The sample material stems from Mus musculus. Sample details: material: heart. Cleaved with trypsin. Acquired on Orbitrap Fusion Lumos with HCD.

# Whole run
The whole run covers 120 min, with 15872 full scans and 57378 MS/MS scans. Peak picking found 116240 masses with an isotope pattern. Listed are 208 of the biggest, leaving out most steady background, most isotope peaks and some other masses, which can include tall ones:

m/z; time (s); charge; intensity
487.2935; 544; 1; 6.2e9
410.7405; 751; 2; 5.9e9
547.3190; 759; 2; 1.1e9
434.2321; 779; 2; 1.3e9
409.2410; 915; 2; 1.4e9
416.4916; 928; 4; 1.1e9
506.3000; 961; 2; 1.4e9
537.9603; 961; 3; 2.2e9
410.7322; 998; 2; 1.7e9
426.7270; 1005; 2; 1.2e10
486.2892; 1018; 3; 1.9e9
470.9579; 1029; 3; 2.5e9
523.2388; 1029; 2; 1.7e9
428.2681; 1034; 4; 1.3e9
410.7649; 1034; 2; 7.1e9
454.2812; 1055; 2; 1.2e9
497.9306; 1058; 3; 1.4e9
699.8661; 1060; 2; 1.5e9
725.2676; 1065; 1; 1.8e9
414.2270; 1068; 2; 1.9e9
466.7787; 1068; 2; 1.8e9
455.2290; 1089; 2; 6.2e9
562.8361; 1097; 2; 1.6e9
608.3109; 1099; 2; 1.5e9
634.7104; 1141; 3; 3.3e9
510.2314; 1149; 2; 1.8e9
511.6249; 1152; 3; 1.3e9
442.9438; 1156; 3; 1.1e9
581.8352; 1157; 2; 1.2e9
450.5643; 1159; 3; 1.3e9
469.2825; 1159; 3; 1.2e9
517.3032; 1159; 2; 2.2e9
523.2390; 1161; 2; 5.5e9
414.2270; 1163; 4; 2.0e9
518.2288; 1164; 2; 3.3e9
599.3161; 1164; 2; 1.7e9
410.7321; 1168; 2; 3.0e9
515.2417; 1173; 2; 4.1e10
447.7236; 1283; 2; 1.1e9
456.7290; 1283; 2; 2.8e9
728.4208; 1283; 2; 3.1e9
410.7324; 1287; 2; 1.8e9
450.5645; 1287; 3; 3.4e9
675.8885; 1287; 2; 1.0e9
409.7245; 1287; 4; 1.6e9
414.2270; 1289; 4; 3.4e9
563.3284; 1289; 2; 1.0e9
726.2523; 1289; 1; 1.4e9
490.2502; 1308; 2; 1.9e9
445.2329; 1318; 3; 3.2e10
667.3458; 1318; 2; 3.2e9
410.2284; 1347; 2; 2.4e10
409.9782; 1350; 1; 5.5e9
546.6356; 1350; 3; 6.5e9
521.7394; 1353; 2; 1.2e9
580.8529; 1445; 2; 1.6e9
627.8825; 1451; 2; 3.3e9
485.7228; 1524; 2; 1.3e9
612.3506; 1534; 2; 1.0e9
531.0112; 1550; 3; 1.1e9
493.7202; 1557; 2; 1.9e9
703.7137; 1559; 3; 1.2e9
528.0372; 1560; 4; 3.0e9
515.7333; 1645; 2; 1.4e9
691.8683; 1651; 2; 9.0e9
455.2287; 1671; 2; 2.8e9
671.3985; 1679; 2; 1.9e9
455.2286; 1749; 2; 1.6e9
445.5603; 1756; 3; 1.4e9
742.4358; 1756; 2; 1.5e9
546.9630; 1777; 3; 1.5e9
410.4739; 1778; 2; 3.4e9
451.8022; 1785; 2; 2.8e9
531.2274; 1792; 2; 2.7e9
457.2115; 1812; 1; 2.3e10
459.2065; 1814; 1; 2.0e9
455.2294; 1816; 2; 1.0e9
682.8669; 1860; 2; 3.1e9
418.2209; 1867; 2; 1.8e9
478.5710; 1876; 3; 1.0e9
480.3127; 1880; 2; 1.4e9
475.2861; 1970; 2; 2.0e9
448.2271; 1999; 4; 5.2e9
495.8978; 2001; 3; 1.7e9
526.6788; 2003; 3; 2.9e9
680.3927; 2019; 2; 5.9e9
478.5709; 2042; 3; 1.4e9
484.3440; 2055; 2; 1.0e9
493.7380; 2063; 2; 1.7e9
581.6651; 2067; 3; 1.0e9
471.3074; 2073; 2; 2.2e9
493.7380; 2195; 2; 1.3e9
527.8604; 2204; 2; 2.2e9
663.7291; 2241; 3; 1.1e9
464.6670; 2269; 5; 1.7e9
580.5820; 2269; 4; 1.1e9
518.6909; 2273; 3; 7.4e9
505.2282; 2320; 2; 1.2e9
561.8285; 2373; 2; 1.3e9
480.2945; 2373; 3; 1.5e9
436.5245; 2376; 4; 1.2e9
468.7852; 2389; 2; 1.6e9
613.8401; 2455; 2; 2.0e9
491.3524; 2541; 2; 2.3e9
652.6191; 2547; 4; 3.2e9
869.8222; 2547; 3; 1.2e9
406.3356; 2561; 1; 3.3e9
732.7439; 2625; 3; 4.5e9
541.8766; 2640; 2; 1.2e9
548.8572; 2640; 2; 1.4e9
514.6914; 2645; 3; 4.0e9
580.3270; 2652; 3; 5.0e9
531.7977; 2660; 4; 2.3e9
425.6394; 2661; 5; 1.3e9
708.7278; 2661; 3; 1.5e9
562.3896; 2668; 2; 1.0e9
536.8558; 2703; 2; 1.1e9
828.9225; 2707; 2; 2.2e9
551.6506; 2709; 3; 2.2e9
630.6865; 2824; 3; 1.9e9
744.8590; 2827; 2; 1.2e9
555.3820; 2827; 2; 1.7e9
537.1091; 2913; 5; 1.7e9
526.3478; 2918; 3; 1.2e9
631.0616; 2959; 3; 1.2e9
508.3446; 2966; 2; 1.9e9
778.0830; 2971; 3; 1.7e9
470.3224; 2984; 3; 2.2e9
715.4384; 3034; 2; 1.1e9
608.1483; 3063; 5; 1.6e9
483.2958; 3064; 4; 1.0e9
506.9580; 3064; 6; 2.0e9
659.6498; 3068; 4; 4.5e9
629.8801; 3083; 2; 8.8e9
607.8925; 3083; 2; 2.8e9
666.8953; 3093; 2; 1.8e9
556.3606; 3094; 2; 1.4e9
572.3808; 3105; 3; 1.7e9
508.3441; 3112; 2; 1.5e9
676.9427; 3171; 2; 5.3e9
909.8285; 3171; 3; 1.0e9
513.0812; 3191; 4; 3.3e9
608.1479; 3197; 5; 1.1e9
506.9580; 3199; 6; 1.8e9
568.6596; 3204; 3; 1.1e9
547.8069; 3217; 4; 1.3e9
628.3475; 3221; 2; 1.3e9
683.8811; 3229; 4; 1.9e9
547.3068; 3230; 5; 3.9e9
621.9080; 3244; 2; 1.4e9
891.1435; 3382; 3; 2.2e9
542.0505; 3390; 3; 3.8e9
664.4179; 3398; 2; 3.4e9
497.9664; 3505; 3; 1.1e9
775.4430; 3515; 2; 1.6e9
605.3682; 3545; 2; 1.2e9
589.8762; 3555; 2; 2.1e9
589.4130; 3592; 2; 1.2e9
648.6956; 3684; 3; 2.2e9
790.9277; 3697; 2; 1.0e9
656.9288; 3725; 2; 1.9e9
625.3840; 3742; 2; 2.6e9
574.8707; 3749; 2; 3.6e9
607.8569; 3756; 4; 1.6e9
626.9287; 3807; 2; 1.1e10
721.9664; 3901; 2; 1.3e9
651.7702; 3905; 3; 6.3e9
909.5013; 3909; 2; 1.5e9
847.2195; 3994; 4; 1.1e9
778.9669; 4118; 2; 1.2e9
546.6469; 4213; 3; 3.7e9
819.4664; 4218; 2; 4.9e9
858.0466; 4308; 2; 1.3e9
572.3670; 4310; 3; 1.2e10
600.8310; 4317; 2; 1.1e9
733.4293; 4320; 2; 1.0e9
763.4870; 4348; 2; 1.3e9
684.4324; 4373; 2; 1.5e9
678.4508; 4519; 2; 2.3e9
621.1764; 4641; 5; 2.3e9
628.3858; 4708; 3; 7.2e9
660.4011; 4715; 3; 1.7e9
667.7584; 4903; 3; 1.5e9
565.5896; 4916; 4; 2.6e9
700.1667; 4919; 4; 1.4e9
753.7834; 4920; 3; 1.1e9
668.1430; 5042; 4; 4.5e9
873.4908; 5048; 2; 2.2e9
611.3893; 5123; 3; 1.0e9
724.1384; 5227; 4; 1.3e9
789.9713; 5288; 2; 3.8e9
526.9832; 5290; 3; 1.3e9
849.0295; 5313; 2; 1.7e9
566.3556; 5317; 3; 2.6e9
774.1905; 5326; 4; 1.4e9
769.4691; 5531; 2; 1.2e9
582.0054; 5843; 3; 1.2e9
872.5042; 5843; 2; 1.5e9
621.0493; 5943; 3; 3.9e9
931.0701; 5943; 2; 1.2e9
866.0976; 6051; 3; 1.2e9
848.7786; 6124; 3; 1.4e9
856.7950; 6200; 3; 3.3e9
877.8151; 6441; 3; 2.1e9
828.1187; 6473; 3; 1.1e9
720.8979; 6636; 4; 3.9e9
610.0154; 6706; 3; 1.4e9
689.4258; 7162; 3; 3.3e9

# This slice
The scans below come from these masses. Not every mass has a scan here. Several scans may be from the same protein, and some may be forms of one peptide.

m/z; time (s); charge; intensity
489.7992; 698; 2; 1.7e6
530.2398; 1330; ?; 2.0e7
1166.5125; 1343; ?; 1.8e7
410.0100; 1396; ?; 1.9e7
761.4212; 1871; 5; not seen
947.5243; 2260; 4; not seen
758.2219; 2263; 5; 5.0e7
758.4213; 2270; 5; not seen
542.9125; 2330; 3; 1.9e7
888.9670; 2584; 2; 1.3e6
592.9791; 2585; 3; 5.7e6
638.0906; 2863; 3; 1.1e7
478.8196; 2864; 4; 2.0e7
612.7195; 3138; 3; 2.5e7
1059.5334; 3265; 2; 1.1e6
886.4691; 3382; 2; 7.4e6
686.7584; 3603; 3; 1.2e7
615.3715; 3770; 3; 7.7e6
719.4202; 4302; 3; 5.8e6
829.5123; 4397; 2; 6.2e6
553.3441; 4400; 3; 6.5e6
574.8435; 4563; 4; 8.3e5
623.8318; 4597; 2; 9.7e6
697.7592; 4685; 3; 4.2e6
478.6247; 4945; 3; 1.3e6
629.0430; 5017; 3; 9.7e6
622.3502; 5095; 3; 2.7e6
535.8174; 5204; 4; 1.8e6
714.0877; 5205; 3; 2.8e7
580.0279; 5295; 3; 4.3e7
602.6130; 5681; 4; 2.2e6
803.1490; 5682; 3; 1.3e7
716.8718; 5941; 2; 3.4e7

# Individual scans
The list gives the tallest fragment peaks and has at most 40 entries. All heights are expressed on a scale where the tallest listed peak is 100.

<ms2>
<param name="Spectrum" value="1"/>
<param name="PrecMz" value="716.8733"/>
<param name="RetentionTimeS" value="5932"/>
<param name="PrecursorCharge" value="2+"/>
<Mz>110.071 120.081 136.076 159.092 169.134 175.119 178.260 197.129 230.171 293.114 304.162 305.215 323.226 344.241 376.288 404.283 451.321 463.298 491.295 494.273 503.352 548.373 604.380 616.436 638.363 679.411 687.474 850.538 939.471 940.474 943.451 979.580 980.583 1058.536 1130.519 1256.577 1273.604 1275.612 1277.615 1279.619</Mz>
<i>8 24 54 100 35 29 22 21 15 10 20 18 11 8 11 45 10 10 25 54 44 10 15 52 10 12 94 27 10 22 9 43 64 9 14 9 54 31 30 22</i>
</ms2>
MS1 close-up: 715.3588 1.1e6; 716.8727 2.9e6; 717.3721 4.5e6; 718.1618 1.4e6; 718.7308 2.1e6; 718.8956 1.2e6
Fragment matches: y1 (175.119) | y4 (494.273) | b1 (491.295) | b2 (638.363) | b4 (939.471) | a1 (463.298) | immonium F (120.081) | immonium W (159.092) | tag ion (305.215)
Best candidate: [TMTpro]-WFWDFATR
Reliability: very high, 99%
Source protein: Hemopexin (Hpx, Q91X72)

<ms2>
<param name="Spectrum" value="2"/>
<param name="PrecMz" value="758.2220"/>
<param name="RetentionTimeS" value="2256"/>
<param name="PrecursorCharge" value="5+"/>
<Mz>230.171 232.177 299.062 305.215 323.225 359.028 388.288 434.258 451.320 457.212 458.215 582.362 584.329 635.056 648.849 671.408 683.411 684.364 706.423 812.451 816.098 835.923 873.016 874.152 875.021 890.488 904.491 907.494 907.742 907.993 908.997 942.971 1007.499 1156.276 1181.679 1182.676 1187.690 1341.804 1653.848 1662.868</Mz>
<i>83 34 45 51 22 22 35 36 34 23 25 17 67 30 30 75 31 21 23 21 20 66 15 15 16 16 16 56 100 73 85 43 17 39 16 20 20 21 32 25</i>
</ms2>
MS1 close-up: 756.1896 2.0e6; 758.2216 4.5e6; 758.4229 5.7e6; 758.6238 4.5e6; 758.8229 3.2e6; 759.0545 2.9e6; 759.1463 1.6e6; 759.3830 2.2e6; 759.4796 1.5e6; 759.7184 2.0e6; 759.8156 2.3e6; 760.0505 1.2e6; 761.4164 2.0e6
Fragment matches: y1 (451.320) | y2 (582.362) | y3 (683.411) | y4 (812.451) | y6 (1341.804) | y6++ (671.408) | y8+++ (635.056) | y10+++ (706.423) | y15+++ (874.152) | b1 (434.258) | b5++ (584.329) | b6++ (648.849) | b7++ (684.364) | b10++ (835.923) | b12++ (942.971) | b13++ (1007.499) | b14+++ (816.098) | tag ion (305.215)
Best candidate: [TMTpro]-EGK[TMTpro]EDEASTDVDEK[TMTpro]PK[TMTpro]ETMK[TMTpro]
Reliability: very high, 99%
Source protein: Monocarboxylate transporter 1 (Slc16a1, P53986)

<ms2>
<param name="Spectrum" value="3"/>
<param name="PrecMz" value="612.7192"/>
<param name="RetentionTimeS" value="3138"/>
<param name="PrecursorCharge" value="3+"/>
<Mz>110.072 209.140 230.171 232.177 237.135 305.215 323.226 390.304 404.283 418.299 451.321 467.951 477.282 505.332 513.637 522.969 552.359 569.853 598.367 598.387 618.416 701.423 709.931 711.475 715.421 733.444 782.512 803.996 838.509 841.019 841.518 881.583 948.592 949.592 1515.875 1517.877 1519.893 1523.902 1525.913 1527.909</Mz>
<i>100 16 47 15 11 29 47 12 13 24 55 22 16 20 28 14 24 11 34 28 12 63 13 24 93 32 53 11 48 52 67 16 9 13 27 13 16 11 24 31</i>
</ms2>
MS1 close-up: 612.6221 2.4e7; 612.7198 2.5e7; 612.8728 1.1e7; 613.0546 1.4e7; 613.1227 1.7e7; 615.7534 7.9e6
Fragment matches: y1 (451.321) | y4++ (552.359) | y7++ (709.931) | b1 (418.299) | b2 (505.332) | b3 (618.416) | b4 (733.444) | y7-NH3++ (701.423) | a1 (390.304) | tag ion (305.215)
Best candidate: [TMTpro]-LSLDYGK[TMTpro]K[TMTpro]
Reliability: very high, 99%
Source protein: Tubulin alpha-8 chain (Tuba8, Q9JJZ2)

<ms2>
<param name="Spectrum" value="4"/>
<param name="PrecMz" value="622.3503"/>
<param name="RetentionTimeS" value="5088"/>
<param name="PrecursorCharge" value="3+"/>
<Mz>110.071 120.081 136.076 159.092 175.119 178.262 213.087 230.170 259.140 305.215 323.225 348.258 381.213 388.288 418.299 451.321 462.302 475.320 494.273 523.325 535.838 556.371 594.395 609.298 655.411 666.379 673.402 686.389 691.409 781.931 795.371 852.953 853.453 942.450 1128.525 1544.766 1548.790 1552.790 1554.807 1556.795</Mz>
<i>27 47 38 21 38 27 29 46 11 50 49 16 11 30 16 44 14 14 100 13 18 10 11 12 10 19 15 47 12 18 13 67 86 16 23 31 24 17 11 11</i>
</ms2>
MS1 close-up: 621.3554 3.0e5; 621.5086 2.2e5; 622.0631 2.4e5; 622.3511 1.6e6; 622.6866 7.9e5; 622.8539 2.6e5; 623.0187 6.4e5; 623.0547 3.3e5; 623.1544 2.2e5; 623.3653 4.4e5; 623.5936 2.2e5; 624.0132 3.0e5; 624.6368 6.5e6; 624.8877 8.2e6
Fragment matches: y1 (175.119) | y4 (494.273) | y5 (609.298) | y6 (795.371) | y7 (942.450) | y8 (1128.525) | b2++ (462.302) | b3++ (535.838) | b5++ (686.389) | y2-NH3 (259.140) | immonium F (120.081) | immonium W (159.092) | tag ion (305.215)
Best candidate: [TMTpro]-K[TMTpro]WFWDFATR
Reliability: very high, 99%
Source protein: Hemopexin (Hpx, Q91X72)

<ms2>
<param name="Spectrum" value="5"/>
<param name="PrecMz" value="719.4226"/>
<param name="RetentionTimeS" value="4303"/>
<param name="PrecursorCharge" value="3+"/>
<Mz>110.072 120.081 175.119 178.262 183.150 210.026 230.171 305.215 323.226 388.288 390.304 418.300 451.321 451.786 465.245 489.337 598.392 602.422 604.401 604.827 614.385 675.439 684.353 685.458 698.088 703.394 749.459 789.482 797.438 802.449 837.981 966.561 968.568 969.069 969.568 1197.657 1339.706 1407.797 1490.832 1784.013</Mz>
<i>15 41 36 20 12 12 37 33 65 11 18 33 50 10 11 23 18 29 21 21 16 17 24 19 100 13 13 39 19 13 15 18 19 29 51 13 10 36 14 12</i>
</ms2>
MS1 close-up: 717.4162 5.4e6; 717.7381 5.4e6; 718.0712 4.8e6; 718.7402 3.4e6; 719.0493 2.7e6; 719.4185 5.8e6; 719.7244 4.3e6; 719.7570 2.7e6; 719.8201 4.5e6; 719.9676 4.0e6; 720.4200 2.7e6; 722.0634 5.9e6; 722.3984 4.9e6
Fragment matches: y1 (175.119) | y7 (1197.657) | y9 (1407.797) | b1 (418.300) | b2 (489.337) | b3 (602.422) | b4 (749.459) | y10-CH4SO (1490.832) | b4-CH4SO (685.458) | a1 (390.304) | prec-CH4SO+++ (698.088) | immonium F (120.081) | tag ion (305.215)
Best candidate: [TMTpro]-IALM[Oxidation]PLFQAEK[TMTpro]DR
Reliability: very high, 99%
Source protein: NADH dehydrogenase [ubiquinone] 1 alpha subcomplex subunit 13 (Ndufa13, Q9ERS2)

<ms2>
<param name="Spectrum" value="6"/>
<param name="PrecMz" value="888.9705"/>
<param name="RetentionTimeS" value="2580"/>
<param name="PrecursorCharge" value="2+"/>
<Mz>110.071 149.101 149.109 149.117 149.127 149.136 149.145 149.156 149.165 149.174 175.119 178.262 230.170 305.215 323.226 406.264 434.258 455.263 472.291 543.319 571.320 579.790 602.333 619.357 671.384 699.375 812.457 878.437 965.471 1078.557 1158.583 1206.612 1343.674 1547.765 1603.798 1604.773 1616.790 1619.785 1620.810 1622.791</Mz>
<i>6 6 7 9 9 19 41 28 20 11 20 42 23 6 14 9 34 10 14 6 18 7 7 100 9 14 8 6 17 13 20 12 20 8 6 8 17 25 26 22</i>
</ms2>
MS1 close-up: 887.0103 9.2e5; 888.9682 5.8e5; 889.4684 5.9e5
Fragment matches: y1 (175.119) | y4 (472.291) | y5 (619.357) | y8 (878.437) | y9 (965.471) | y10 (1078.557) | y11 (1206.612) | y12 (1343.674) | b1 (434.258) | b2 (571.320) | b3 (699.375) | b4 (812.457) | b8 (1158.583) | b8++ (579.790) | y4-NH3 (455.263) | y5-NH3 (602.333) | a1 (406.264) | a2 (543.319) | a3 (671.384) | immonium H (110.071) | tag ion (305.215)
Best candidate: [TMTpro]-EHQISSGDFPSLR
Reliability: high, 90%
Source protein: EH domain-containing protein 1 (Ehd1, Q9WVK4)

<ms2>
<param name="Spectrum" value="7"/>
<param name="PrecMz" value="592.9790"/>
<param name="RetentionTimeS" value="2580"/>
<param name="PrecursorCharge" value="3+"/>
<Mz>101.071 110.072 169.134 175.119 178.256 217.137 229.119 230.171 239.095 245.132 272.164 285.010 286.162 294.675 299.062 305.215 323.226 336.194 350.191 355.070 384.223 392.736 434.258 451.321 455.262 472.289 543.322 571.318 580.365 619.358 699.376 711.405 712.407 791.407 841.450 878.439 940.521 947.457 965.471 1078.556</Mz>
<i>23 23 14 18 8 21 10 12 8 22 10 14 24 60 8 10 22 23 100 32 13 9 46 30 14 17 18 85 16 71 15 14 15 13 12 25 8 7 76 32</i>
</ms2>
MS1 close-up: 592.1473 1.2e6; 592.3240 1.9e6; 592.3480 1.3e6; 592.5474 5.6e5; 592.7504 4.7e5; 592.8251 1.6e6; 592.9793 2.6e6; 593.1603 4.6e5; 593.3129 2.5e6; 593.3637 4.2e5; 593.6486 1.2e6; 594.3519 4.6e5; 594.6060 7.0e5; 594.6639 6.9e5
The same neutral mass as scan 6, at another charge and at about the same time. The peaks in common include that scan's b2, b3, y1, y4, y5, y8, y9 and y10.
Fragment matches: y1 (175.119) | y4 (472.289) | y5 (619.358) | y7 (791.407) | y8 (878.439) | y9 (965.471) | y10 (1078.556) | b1 (434.258) | b2 (571.318) | b2++ (286.162) | b3 (699.376) | b3++ (350.191) | y4-NH3 (455.262) | y9-H2O (947.457) | a2 (543.322) | immonium Q (101.071) | immonium H (110.072) | tag ion (305.215)
Best candidate: [TMTpro]-EHQISSGDFPSLR
Reliability: very high, 99%
Source protein: EH domain-containing protein 1 (Ehd1, Q9WVK4)

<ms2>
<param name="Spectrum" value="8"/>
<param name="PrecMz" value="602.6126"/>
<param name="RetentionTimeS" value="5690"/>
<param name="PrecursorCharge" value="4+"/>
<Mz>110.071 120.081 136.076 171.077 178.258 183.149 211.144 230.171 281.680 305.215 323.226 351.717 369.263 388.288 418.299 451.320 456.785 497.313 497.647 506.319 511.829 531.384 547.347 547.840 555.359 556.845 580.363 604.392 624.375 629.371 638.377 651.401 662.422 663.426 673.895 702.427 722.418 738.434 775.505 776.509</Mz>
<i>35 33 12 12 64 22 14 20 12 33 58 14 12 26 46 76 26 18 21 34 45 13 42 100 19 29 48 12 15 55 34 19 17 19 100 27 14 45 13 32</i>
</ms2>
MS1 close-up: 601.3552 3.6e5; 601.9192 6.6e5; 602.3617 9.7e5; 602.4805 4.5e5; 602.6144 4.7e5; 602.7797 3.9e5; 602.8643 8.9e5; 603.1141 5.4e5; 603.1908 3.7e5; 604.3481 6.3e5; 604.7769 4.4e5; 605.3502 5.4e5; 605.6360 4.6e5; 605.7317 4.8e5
Fragment matches: y1 (451.320) | y2 (580.363) | y3 (651.401) | y4 (738.434) | b1 (418.299) | b2 (555.359) | b3 (702.427) | b3++ (351.717) | b5++ (456.785) | b6++ (506.319) | b7++ (556.845) | b8++ (638.377) | b9++ (673.895) | b10++ (722.418) | y2-H2O++ (281.680) | b6-H2O++ (497.313) | b7-H2O++ (547.840) | b8-H2O++ (629.371) | int. PL-CO (183.149) | int. PL (211.144) | immonium H (110.071) | immonium F (120.081) | immonium Y (136.076) | tag ion (305.215)
Best candidate: [TMTpro]-IHFPLVTYAPIISAEK[TMTpro]
Reliability: very high, 99%
Source protein: Tubulin alpha-8 chain (Tuba8, Q9JJZ2)

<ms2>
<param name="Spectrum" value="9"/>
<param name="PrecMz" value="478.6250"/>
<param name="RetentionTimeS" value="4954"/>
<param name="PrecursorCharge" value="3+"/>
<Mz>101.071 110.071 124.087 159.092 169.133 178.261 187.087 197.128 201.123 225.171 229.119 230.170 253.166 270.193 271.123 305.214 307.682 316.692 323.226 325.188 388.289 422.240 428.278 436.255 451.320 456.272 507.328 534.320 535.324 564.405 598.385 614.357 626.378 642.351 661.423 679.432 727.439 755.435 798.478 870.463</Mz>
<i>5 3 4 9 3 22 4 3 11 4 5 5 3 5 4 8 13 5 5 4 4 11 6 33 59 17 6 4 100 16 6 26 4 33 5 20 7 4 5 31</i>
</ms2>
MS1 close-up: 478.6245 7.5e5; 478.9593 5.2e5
Fragment matches: y1 (451.320) | y2 (564.405) | y3 (679.432) | b2 (270.193) | b3 (456.272) | b4 (642.351) | b5 (755.435) | b6 (870.463) | y3-H2O (661.423) | b2-NH3 (253.166) | a3 (428.278) | a4 (614.357) | a5 (727.439) | immonium W (159.092) | tag ion (305.214)
Best candidate: RLWWLDLK[TMTpro]
Reliability: very high, 99%
Source protein: Hemopexin (Hpx, Q91X72)

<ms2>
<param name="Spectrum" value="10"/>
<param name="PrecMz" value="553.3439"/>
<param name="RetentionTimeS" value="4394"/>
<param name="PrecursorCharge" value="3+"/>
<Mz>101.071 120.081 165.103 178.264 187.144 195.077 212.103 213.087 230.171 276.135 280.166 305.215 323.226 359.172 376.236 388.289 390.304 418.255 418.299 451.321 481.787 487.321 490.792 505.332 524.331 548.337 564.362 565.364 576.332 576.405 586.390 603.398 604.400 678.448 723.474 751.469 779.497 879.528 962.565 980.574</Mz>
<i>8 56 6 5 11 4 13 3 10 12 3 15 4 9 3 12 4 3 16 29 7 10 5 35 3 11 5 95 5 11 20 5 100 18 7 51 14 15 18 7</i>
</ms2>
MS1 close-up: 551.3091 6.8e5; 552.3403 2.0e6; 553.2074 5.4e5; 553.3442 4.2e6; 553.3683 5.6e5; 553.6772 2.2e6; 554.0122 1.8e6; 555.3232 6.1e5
Fragment matches: y1 (451.321) | y2 (565.364) | y3 (678.448) | y4 (779.497) | b1 (418.299) | b2 (505.332) | b3 (604.400) | b4 (751.469) | b5 (879.528) | b6 (980.574) | y2-NH3 (548.337) | b2-H2O (487.321) | b3-H2O (586.390) | b6-H2O (962.565) | a1 (390.304) | a3 (576.405) | a4 (723.474) | int. FQ (276.135) | immonium Q (101.071) | immonium F (120.081) | tag ion (305.215)
Best candidate: [TMTpro]-LSVFQTINK[TMTpro]
Reliability: very high, 99%
Source protein: Monocarboxylate transporter 1 (Slc16a1, P53986)

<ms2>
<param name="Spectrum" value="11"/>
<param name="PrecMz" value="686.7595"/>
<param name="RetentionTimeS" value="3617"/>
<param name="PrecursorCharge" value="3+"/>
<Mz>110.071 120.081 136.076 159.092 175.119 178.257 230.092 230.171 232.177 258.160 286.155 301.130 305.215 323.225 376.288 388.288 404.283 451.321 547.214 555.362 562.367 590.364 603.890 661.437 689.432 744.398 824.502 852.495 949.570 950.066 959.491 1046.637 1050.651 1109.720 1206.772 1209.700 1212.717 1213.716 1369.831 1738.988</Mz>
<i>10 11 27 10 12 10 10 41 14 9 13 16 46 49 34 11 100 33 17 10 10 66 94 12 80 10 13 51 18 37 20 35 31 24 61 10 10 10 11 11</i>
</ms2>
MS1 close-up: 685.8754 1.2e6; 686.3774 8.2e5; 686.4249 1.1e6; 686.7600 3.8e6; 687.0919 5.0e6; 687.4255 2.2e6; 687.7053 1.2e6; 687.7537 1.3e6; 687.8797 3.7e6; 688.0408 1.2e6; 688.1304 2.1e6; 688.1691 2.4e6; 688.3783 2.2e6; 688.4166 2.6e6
Fragment matches: y1 (451.321) | y4 (1109.720) | y4++ (555.362) | y5 (1206.772) | y5++ (603.890) | y6 (1369.831) | b1 (404.283) | b2 (590.364) | b3 (689.432) | b4 (852.495) | a1 (376.288) | a2 (562.367) | a3 (661.437) | a4 (824.502) | int. WV-CO (258.160) | int. WV (286.155) | immonium Y (136.076) | immonium W (159.092) | tag ion (305.215)
Best candidate: [TMTpro]-VWVYPPEK[TMTpro]K[TMTpro]
Reliability: very high, 99%
Source protein: Hemopexin (Hpx, Q91X72)

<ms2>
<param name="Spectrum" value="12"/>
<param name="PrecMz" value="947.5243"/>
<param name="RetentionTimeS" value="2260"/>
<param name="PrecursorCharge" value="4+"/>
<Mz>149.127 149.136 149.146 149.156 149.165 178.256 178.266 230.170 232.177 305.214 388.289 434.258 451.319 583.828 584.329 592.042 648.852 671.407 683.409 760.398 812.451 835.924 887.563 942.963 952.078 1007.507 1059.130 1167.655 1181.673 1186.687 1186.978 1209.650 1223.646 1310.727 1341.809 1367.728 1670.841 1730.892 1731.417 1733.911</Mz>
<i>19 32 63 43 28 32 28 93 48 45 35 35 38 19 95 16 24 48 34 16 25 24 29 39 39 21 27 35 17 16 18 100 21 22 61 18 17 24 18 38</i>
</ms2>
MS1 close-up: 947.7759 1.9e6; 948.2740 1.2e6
The same neutral mass as scan 2, at another charge and at about the same time. Recurring here: scan 2's b6++, b10++, b12++, y1, y3, y4, y6 and y6++.
Fragment matches: y1 (451.319) | y3 (683.409) | y4 (812.451) | y6 (1341.809) | y6++ (671.407) | y7++ (887.563) | y7+++ (592.042) | y8++ (952.078) | y10++ (1059.130) | y15++ (1310.727) | b1 (434.258) | b5 (1167.655) | b5++ (584.329) | b6++ (648.852) | b7 (1367.728) | b10 (1670.841) | b10++ (835.924) | b12++ (942.963) | b14++ (1223.646) | tag ion (305.214)
Best candidate: [TMTpro]-EGK[TMTpro]EDEASTDVDEK[TMTpro]PK[TMTpro]ETMK[TMTpro]
Reliability: very high, 99%
Source protein: Monocarboxylate transporter 1 (Slc16a1, P53986)

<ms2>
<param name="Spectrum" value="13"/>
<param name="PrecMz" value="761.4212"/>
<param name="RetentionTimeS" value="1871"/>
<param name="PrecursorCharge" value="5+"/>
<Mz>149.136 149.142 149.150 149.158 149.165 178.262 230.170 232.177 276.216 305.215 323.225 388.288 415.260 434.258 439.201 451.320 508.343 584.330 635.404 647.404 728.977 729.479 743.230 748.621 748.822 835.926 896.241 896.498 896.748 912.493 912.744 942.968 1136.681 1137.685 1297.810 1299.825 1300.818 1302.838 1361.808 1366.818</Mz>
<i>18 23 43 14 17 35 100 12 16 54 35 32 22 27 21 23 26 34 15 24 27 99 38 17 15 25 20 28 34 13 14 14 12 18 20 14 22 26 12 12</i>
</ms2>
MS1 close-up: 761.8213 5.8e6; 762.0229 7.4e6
Against scan 2, the neutral mass is about 16.00 Da heavier. Recurring here: scan 2's b1, b5++, b10++, b12++ and y1.
Fragment matches: y1 (451.320) | b1 (434.258) | b5++ (584.330) | b10++ (835.926) | b12++ (942.968) | y3-CH4SO (635.404) | prec-CH4SO^5 (748.621) | tag ion (305.215) | prec-CH4SO^5 M+1 (748.822)
Best candidate: [TMTpro]-EGK[TMTpro]EDEASTDVDEK[TMTpro]PK[TMTpro]ETM[Oxidation]K[TMTpro]
Reliability: high, 90%
Source protein: Monocarboxylate transporter 1 (Slc16a1, P53986)

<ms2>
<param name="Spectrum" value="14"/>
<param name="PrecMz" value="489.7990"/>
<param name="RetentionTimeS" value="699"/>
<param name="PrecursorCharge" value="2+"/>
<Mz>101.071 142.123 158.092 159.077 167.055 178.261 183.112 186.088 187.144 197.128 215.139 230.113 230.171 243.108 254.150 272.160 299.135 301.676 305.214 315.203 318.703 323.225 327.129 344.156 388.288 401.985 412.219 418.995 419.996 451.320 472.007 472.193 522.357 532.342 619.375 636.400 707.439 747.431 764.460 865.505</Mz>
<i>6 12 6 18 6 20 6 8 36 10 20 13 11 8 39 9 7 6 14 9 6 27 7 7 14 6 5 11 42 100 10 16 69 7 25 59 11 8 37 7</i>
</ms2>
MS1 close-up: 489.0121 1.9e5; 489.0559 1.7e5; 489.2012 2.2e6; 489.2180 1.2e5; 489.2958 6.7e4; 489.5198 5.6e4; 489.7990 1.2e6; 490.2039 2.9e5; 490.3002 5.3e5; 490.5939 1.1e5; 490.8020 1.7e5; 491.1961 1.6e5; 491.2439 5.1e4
Fragment matches: y1 (451.320) | y2 (522.357) | y3 (636.400) | y4 (707.439) | y5 (764.460) | y6 (865.505) | b2 (215.139) | b3 (272.160) | y3-NH3 (619.375) | y5-NH3 (747.431) | b2-H2O (197.128) | b3-H2O (254.150) | a2 (187.144) | int. AN-CO (158.092) | int. TG (159.077) | int. AN (186.088) | int. TGA (230.113) | int. GAN (243.108) | int. TGAN (344.156) | tag ion (305.214)
Best candidate: ITGANAK[TMTpro]
Reliability: very high, 99%
Source protein: EH domain-containing protein 1 (Ehd1, Q9WVK4) (or a close relative)

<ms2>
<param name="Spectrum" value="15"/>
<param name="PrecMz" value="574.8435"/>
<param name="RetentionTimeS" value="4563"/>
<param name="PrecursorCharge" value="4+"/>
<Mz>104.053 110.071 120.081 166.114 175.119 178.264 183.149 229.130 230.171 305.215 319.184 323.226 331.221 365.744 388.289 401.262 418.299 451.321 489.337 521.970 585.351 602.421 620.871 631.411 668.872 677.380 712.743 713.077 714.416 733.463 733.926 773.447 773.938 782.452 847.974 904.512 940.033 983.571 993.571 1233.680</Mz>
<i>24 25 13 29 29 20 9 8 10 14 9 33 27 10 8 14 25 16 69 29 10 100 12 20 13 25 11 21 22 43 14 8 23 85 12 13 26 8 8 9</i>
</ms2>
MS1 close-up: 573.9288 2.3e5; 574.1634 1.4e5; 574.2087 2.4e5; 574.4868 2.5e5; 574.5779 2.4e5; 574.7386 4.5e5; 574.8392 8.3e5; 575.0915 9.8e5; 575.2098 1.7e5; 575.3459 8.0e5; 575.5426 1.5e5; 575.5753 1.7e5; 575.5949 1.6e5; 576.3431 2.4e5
Against scan 5, this peptide measures about 140.10 Da heavier. The peaks in common include that scan's b1, b2, b3 and y1.
Fragment matches: y1 (175.119) | y2 (331.221) | y2++ (166.114) | y8++ (677.380) | y9++ (733.926) | y10++ (782.452) | y10+++ (521.970) | y11++ (847.974) | y12++ (904.512) | y13++ (940.033) | b1 (418.299) | b2 (489.337) | b3 (602.421) | b4 (733.463) | b12++ (983.571) | y8-NH3++ (668.872) | y10-H2O++ (773.447) | y10-NH3++ (773.938) | immonium M (104.053) | immonium F (120.081) | tag ion (305.215)
Best candidate: [TMTpro]-IALMPLFQAEK[TMTpro]DRR
Reliability: very high, 99%
Source protein: NADH dehydrogenase [ubiquinone] 1 alpha subcomplex subunit 13 (Ndufa13, Q9ERS2)

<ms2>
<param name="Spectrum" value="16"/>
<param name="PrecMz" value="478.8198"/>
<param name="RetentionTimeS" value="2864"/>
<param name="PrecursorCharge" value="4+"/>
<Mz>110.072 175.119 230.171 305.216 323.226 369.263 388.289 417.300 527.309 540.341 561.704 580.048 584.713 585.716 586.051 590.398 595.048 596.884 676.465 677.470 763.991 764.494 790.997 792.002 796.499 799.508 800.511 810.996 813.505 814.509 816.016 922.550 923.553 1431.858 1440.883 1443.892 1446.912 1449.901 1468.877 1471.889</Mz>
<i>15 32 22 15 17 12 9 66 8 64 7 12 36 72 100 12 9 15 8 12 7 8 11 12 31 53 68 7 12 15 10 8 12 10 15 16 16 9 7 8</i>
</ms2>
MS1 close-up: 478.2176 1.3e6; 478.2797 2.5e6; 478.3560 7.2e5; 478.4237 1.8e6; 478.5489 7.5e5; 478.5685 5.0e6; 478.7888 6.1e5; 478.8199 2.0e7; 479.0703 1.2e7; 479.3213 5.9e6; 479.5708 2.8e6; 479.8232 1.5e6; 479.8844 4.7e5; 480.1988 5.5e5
Fragment matches: y1 (175.119) | y4++ (417.300) | b1++ (369.263) | b4++ (540.341) | b5++ (596.884) | y2-NH3 (590.398) | tag ion (305.216)
Best candidate: [TMTpro]-K[TMTpro]LNDLIK[TMTpro]R
Reliability: very high, 99%
Source protein: EH domain-containing protein 1 (Ehd1, Q9WVK4) (or a close relative)

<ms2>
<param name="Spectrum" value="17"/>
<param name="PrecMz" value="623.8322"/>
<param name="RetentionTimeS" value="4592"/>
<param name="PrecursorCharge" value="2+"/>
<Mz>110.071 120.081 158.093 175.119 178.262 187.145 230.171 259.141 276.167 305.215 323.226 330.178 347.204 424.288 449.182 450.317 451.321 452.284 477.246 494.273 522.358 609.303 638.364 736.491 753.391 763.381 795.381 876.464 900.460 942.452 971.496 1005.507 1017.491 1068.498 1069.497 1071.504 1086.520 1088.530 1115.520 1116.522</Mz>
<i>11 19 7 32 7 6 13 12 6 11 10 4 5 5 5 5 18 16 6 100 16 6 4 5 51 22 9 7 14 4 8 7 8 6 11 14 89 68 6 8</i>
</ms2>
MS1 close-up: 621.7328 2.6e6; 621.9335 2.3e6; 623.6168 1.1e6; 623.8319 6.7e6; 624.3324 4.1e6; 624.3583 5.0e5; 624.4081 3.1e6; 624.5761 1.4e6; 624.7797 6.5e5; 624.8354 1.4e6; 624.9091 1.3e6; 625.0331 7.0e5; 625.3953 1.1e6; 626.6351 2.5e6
Against scan 1, the neutral mass is about 186.08 Da lighter. Shared peaks include that scan's y1 and y4. Shifted by that mass: scan 1's b2 to 452.284 (b1 here), b4 to 753.391 (b3 here).
Fragment matches: y1 (175.119) | y2 (276.167) | y3 (347.204) | y4 (494.273) | y5 (609.303) | y6 (795.381) | b1 (452.284) | b2 (638.364) | b3 (753.391) | b4 (900.460) | b5 (971.496) | y1-NH3 (158.093) | y2-NH3 (259.141) | y3-NH3 (330.178) | y4-NH3 (477.246) | a1 (424.288) | int. WDF (449.182) | immonium F (120.081) | tag ion (305.215)
Best candidate: [TMTpro]-FWDFATR
Reliability: very high, 99%
Source protein: Hemopexin (Hpx, Q91X72)

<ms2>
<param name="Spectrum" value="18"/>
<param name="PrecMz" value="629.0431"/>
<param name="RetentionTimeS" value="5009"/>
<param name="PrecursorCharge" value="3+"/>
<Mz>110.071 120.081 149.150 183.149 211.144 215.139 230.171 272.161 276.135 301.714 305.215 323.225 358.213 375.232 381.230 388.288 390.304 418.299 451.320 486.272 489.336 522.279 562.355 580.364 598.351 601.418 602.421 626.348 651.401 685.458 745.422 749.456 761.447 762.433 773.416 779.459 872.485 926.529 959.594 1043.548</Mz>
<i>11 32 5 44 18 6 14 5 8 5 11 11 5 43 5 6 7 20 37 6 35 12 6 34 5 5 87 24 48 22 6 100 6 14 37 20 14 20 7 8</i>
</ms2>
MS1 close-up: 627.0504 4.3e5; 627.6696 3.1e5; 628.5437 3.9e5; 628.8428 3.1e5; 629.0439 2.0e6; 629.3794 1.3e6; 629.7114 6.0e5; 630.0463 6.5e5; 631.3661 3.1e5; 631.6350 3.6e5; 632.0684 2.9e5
Compared with scan 5, this peptide measures about 271.14 Da lighter. Shared peaks include that scan's b1, b2, b3 and b4. Moved by the same mass: that scan's y7 to 926.529 (y5 here).
Fragment matches: y1 (451.320) | y2 (580.364) | y3 (651.401) | y4 (779.459) | y5 (926.529) | b1 (418.299) | b2 (489.336) | b3 (602.421) | b4 (749.456) | b6 (959.594) | y2-H2O (562.355) | y4-H2O (761.447) | y4-NH3 (762.433) | y4-H2O++ (381.230) | b4-CH4SO (685.458) | a1 (390.304) | int. PL-CO (183.149) | int. PL (211.144) | int. FQ (276.135) | int. PLF (358.213) | int. PLFQ (486.272) | immonium F (120.081) | tag ion (305.215)
Best candidate: [TMTpro]-IALM[Oxidation]PLFQAEK[TMTpro]
Reliability: very high, 99%
Source protein: NADH dehydrogenase [ubiquinone] 1 alpha subcomplex subunit 13 (Ndufa13, Q9ERS2)

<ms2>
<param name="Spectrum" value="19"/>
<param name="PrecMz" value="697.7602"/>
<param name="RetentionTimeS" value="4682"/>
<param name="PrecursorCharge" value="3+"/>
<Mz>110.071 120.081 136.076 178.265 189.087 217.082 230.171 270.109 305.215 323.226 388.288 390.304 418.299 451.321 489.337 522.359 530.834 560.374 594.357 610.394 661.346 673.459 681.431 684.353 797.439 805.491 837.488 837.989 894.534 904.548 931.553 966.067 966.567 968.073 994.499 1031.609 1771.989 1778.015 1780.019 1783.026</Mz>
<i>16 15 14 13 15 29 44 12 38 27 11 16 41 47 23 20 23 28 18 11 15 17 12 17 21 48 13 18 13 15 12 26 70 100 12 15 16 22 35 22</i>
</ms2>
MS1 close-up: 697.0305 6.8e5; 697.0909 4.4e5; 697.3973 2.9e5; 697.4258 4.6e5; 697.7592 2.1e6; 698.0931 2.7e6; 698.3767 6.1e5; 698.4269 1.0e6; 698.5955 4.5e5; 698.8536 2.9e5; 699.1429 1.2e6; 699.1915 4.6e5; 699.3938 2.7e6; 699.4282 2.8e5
Fragment matches: y1 (451.321) | y2 (522.359) | y4 (805.491) | y6++ (530.834) | y13++ (837.488) | b1 (418.299) | b2 (489.337) | b3 (560.374) | b4 (673.459) | b8 (1031.609) | b9++ (594.357) | a1 (390.304) | tag ion (305.215) | y13++ M+1 (837.989)
Best candidate: [TMTpro]-LAALTAADRVPWAK[TMTpro]
Reliability: very high, 99%
Source protein: Carnitine O-palmitoyltransferase 1, liver isoform (Cpt1a, P97742)

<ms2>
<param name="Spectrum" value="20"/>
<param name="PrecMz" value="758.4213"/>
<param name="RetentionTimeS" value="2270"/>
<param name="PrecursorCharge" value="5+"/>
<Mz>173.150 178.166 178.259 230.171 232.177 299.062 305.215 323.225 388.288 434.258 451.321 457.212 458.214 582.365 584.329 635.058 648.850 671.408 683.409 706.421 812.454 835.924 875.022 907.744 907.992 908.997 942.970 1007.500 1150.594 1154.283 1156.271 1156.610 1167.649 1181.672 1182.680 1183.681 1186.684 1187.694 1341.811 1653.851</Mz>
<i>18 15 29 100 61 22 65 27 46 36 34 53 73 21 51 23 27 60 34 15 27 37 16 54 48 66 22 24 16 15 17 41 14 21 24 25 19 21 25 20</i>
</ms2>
Fragment matches: y1 (451.321) | y2 (582.365) | y3 (683.409) | y4 (812.454) | y6 (1341.811) | y6++ (671.408) | y8+++ (635.058) | y10+++ (706.421) | b1 (434.258) | b5 (1167.649) | b5++ (584.329) | b6++ (648.850) | b10++ (835.924) | b12++ (942.970) | b13++ (1007.500) | tag ion (305.215)
Best candidate: [TMTpro]-EGK[TMTpro]EDEASTDVDEK[TMTpro]PK[TMTpro]ETMK[TMTpro] as its M+1 isotope
Reliability: very high, 99%
Source protein: Monocarboxylate transporter 1 (Slc16a1, P53986)

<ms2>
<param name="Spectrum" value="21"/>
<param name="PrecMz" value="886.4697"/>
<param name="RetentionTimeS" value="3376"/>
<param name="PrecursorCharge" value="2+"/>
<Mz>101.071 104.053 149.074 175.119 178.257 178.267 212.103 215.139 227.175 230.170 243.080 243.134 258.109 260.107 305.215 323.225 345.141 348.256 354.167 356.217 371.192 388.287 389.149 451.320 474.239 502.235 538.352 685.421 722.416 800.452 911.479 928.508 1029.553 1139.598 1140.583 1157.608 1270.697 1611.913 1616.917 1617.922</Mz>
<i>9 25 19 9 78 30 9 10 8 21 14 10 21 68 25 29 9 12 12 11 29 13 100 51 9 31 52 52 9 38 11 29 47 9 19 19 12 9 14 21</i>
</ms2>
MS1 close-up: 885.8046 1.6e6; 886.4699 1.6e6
Fragment matches: y1 (451.320) | y2 (538.352) | y3 (685.421) | y4 (800.452) | y5 (928.508) | y6 (1029.553) | y7 (1157.608) | y8 (1270.697) | b2 (260.107) | b3 (389.149) | b4 (502.235) | y5-NH3 (911.479) | y7-H2O (1139.598) | y7-NH3 (1140.583) | b2-NH3 (243.080) | a4 (474.239) | int. EL-CO (215.139) | int. LL (227.175) | int. EL (243.134) | int. QE (258.109) | int. TQD (345.141) | int. ELL (356.217) | int. QEL (371.192) | immonium Q (101.071) | immonium M (104.053) | tag ion (305.215)
Best candidate: MQELLQTQDFSK[TMTpro]
Reliability: very high, 99%
Source protein: EH domain-containing protein 1 (Ehd1, Q9WVK4)

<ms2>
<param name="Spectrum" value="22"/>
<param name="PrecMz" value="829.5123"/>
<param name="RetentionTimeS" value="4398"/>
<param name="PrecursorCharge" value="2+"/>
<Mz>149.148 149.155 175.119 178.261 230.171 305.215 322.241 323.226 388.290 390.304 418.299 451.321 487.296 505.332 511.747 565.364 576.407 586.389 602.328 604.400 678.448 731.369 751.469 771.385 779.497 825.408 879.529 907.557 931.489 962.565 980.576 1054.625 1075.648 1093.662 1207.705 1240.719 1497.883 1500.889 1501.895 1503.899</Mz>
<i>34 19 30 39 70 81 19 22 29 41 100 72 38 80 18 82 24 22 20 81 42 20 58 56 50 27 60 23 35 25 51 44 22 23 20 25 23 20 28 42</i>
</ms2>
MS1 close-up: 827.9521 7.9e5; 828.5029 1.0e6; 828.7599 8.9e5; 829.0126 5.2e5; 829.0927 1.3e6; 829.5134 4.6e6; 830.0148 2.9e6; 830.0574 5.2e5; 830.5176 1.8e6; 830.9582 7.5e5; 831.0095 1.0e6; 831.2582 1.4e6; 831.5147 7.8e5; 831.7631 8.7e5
Same neutral mass as scan 10, in a different charge state and at about the same time. Recurring here: that scan's b3, b4, b5, b6, y1, y2, y3 and y4.
Fragment matches: y1 (451.321) | y2 (565.364) | y3 (678.448) | y4 (779.497) | y5 (907.557) | y6 (1054.625) | y8 (1240.719) | b1 (418.299) | b2 (505.332) | b3 (604.400) | b4 (751.469) | b5 (879.529) | b6 (980.576) | b7 (1093.662) | b8 (1207.705) | b3-H2O (586.389) | b6-H2O (962.565) | b7-H2O (1075.648) | a1 (390.304) | a3 (576.407) | tag ion (305.215)
Best candidate: [TMTpro]-LSVFQTINK[TMTpro]
Reliability: very high, 99%
Source protein: Monocarboxylate transporter 1 (Slc16a1, P53986)

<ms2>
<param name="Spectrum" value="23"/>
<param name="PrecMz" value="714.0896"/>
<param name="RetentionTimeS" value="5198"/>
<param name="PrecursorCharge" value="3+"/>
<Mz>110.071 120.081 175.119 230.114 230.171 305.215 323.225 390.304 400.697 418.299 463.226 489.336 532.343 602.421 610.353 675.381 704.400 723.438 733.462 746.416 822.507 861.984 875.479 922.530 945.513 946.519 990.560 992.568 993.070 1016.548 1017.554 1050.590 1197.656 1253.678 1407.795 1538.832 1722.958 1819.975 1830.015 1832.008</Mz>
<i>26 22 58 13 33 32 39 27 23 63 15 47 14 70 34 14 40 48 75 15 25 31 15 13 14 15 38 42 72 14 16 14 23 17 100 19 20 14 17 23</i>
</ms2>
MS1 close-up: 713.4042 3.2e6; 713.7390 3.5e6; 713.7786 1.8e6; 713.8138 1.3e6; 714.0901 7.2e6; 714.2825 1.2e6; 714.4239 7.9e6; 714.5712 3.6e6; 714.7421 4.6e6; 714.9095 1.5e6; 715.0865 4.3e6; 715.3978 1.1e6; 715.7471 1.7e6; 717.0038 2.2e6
Compared with scan 5, the neutral mass is about 16.00 Da lighter. The peaks in common include scan 5's b1, b2, b3, y1, y7 and y9. Moved by the same mass: that scan's b4 to 733.462.
Fragment matches: y1 (175.119) | y5 (922.530) | y6 (1050.590) | y7 (1197.656) | y9 (1407.795) | y9++ (704.400) | y10 (1538.832) | y12 (1722.958) | y12++ (861.984) | b1 (418.299) | b2 (489.336) | b3 (602.421) | b4 (733.462) | a1 (390.304) | immonium F (120.081) | tag ion (305.215)
Best candidate: [TMTpro]-IALMPLFQAEK[TMTpro]DR
Reliability: very high, 99%
Source protein: NADH dehydrogenase [ubiquinone] 1 alpha subcomplex subunit 13 (Ndufa13, Q9ERS2)
Further peaks fit a co-eluting peptide: [TMTpro]-GTFLVTQAAAQALVSSGGR [z=3] - y5 (463.226) | b3 (610.353) | y7 (675.381) | b4 (723.438) | y8 (746.416) | b5 (822.507) | y10 (945.513) | y11 (1016.548)

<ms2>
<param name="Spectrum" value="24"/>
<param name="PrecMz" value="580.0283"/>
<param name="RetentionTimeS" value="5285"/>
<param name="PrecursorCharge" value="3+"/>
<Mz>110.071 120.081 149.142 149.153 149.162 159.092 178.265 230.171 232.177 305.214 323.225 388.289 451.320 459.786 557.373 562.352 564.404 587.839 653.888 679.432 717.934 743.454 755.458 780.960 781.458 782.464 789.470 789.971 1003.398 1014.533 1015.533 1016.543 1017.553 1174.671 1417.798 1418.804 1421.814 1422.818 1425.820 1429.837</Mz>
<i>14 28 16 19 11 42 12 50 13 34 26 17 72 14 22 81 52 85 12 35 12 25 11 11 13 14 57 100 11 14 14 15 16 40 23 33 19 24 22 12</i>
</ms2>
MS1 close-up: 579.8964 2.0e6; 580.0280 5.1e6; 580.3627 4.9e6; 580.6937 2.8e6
Against scan 9, the neutral mass is about 304.21 Da heavier. The peaks in common include that scan's y1, y2 and y3. Moved by the same mass: that scan's b6 to 1174.671.
Fragment matches: y1 (451.320) | y2 (564.404) | y3 (679.432) | b6 (1174.671) | b6++ (587.839) | b2-NH3 (557.373) | b3-NH3 (743.454) | immonium W (159.092) | tag ion (305.214)
Best candidate: [TMTpro]-RLWWLDLK[TMTpro]
Reliability: high, 90%
Source protein: Hemopexin (Hpx, Q91X72)

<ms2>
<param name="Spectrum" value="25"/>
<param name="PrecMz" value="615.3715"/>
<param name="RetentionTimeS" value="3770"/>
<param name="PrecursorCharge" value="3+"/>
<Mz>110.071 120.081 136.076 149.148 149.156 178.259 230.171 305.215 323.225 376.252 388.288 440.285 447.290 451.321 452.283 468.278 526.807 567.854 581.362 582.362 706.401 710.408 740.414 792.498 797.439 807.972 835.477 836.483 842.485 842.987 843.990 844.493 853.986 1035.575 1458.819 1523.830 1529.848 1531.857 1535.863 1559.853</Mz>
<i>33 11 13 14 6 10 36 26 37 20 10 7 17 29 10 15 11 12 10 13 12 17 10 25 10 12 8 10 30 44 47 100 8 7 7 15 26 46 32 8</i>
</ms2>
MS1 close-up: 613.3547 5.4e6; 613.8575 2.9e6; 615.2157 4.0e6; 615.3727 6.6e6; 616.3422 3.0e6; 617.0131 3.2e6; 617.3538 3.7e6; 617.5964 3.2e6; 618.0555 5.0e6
Fragment matches: y1 (451.321) | y2 (582.362) | y4 (792.498) | y7++ (567.854) | b1 (468.278) | b2 (581.362) | b3 (710.408) | b4 (797.439) | b6++ (526.807) | b6-NH3 (1035.575) | a1 (440.285) | immonium Y (136.076) | tag ion (305.215)
Best candidate: [TMTpro]-YLESVRPLMK[TMTpro]
Reliability: very high, 99%
Source protein: Carnitine O-palmitoyltransferase 1, liver isoform (Cpt1a, P97742)

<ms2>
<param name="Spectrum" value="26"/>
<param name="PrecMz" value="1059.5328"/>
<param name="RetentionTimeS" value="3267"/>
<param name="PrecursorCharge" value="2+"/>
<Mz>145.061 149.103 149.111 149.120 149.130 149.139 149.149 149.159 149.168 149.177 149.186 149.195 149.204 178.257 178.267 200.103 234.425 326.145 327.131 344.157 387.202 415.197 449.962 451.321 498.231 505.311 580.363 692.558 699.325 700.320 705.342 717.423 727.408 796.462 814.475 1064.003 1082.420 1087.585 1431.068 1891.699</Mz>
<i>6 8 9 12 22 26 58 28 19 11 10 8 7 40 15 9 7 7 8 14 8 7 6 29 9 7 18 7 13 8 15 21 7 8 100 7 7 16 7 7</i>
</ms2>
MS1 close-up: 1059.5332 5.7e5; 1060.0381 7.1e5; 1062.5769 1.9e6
Fragment matches: y1 (451.321) | y2 (580.363) | y3 (717.423) | y4 (814.475) | y6 (1087.585) | b2 (145.061) | b4 (344.157) | b5 (415.197) | y4-H2O (796.462) | b4-H2O (326.145) | b4-NH3 (327.131) | b6-H2O (498.231) | a5 (387.202)
Best candidate: SGAQATWTEVSWPHEK[TMTpro]
Reliability: very high, 99%
Source protein: Hemopexin (Hpx, Q91X72)

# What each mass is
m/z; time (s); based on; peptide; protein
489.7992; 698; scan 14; ITGANAK[TMTpro]; Ehd1 (or a close relative)
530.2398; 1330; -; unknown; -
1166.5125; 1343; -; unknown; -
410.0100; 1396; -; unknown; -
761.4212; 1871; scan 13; [TMTpro]-EGK[TMTpro]EDEASTDVDEK[TMTpro]PK[TMTpro]ETM[Oxidation]K[TMTpro]; Slc16a1
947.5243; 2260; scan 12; [TMTpro]-EGK[TMTpro]EDEASTDVDEK[TMTpro]PK[TMTpro]ETMK[TMTpro]; Slc16a1
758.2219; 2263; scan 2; [TMTpro]-EGK[TMTpro]EDEASTDVDEK[TMTpro]PK[TMTpro]ETMK[TMTpro]; Slc16a1
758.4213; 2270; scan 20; [TMTpro]-EGK[TMTpro]EDEASTDVDEK[TMTpro]PK[TMTpro]ETMK[TMTpro] as its M+1 isotope; Slc16a1
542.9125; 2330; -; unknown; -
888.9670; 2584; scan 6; [TMTpro]-EHQISSGDFPSLR; Ehd1
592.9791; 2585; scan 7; [TMTpro]-EHQISSGDFPSLR; Ehd1
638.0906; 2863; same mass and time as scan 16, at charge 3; [TMTpro]-K[TMTpro]LNDLIK[TMTpro]R; Ehd1 (or a close relative)
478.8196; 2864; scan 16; [TMTpro]-K[TMTpro]LNDLIK[TMTpro]R; Ehd1 (or a close relative)
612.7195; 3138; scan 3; [TMTpro]-LSLDYGK[TMTpro]K[TMTpro]; Tuba8
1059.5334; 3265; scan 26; SGAQATWTEVSWPHEK[TMTpro]; Hpx
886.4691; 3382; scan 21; MQELLQTQDFSK[TMTpro]; Ehd1
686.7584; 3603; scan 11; [TMTpro]-VWVYPPEK[TMTpro]K[TMTpro]; Hpx
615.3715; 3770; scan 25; [TMTpro]-YLESVRPLMK[TMTpro]; Cpt1a
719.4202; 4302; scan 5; [TMTpro]-IALM[Oxidation]PLFQAEK[TMTpro]DR; Ndufa13
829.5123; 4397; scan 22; [TMTpro]-LSVFQTINK[TMTpro]; Slc16a1
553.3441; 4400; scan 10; [TMTpro]-LSVFQTINK[TMTpro]; Slc16a1
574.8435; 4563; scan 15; [TMTpro]-IALMPLFQAEK[TMTpro]DRR; Ndufa13
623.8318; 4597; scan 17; [TMTpro]-FWDFATR; Hpx
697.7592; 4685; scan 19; [TMTpro]-LAALTAADRVPWAK[TMTpro]; Cpt1a
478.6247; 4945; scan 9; RLWWLDLK[TMTpro]; Hpx
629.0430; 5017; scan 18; [TMTpro]-IALM[Oxidation]PLFQAEK[TMTpro]; Ndufa13
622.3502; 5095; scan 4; [TMTpro]-K[TMTpro]WFWDFATR; Hpx
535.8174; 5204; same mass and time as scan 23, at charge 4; [TMTpro]-IALMPLFQAEK[TMTpro]DR; Ndufa13
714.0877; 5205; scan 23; [TMTpro]-IALMPLFQAEK[TMTpro]DR; Ndufa13
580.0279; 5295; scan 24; [TMTpro]-RLWWLDLK[TMTpro]; Hpx
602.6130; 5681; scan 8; [TMTpro]-IHFPLVTYAPIISAEK[TMTpro]; Tuba8
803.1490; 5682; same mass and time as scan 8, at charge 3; [TMTpro]-IHFPLVTYAPIISAEK[TMTpro]; Tuba8
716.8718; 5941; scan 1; [TMTpro]-WFWDFATR; Hpx

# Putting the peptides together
- Scans 1, 4, 9, 11, 17, 24 and 26: 6 peptides of Hemopexin (Hpx, Q91X72). These scans cover residues 115-123, 166-174 and 377-400 of its 460 residues.
- Scans 2, 10, 12, 13, 20 and 22: 2 peptides of Monocarboxylate transporter 1 (Slc16a1, P53986). These scans cover residues 236-244 and 454-473 of its 493 residues.
- Scans 3 and 8: 2 peptides of Tubulin alpha-8 chain (Tuba8, Q9JJZ2). These scans cover residues 157-164 and 265-280 of its 449 residues.
- Scans 5, 15, 18 and 23: 3 peptides of NADH dehydrogenase [ubiquinone] 1 alpha subcomplex subunit 13 (Ndufa13, Q9ERS2). These scans cover residues 69-82 of its 144 residues.
- Scans 6, 7, 14, 16 and 21: 4 peptides of EH domain-containing protein 1 (Ehd1, Q9WVK4). These scans cover residues 293-300, 345-357, 359-370 and 462-468 of its 534 residues. 2 of the peptides could also come from a close relative.
- Scans 19 and 25: 2 peptides of Carnitine O-palmitoyltransferase 1, liver isoform (Cpt1a, P97742). These scans cover residues 186-195 and 380-393 of its 773 residues.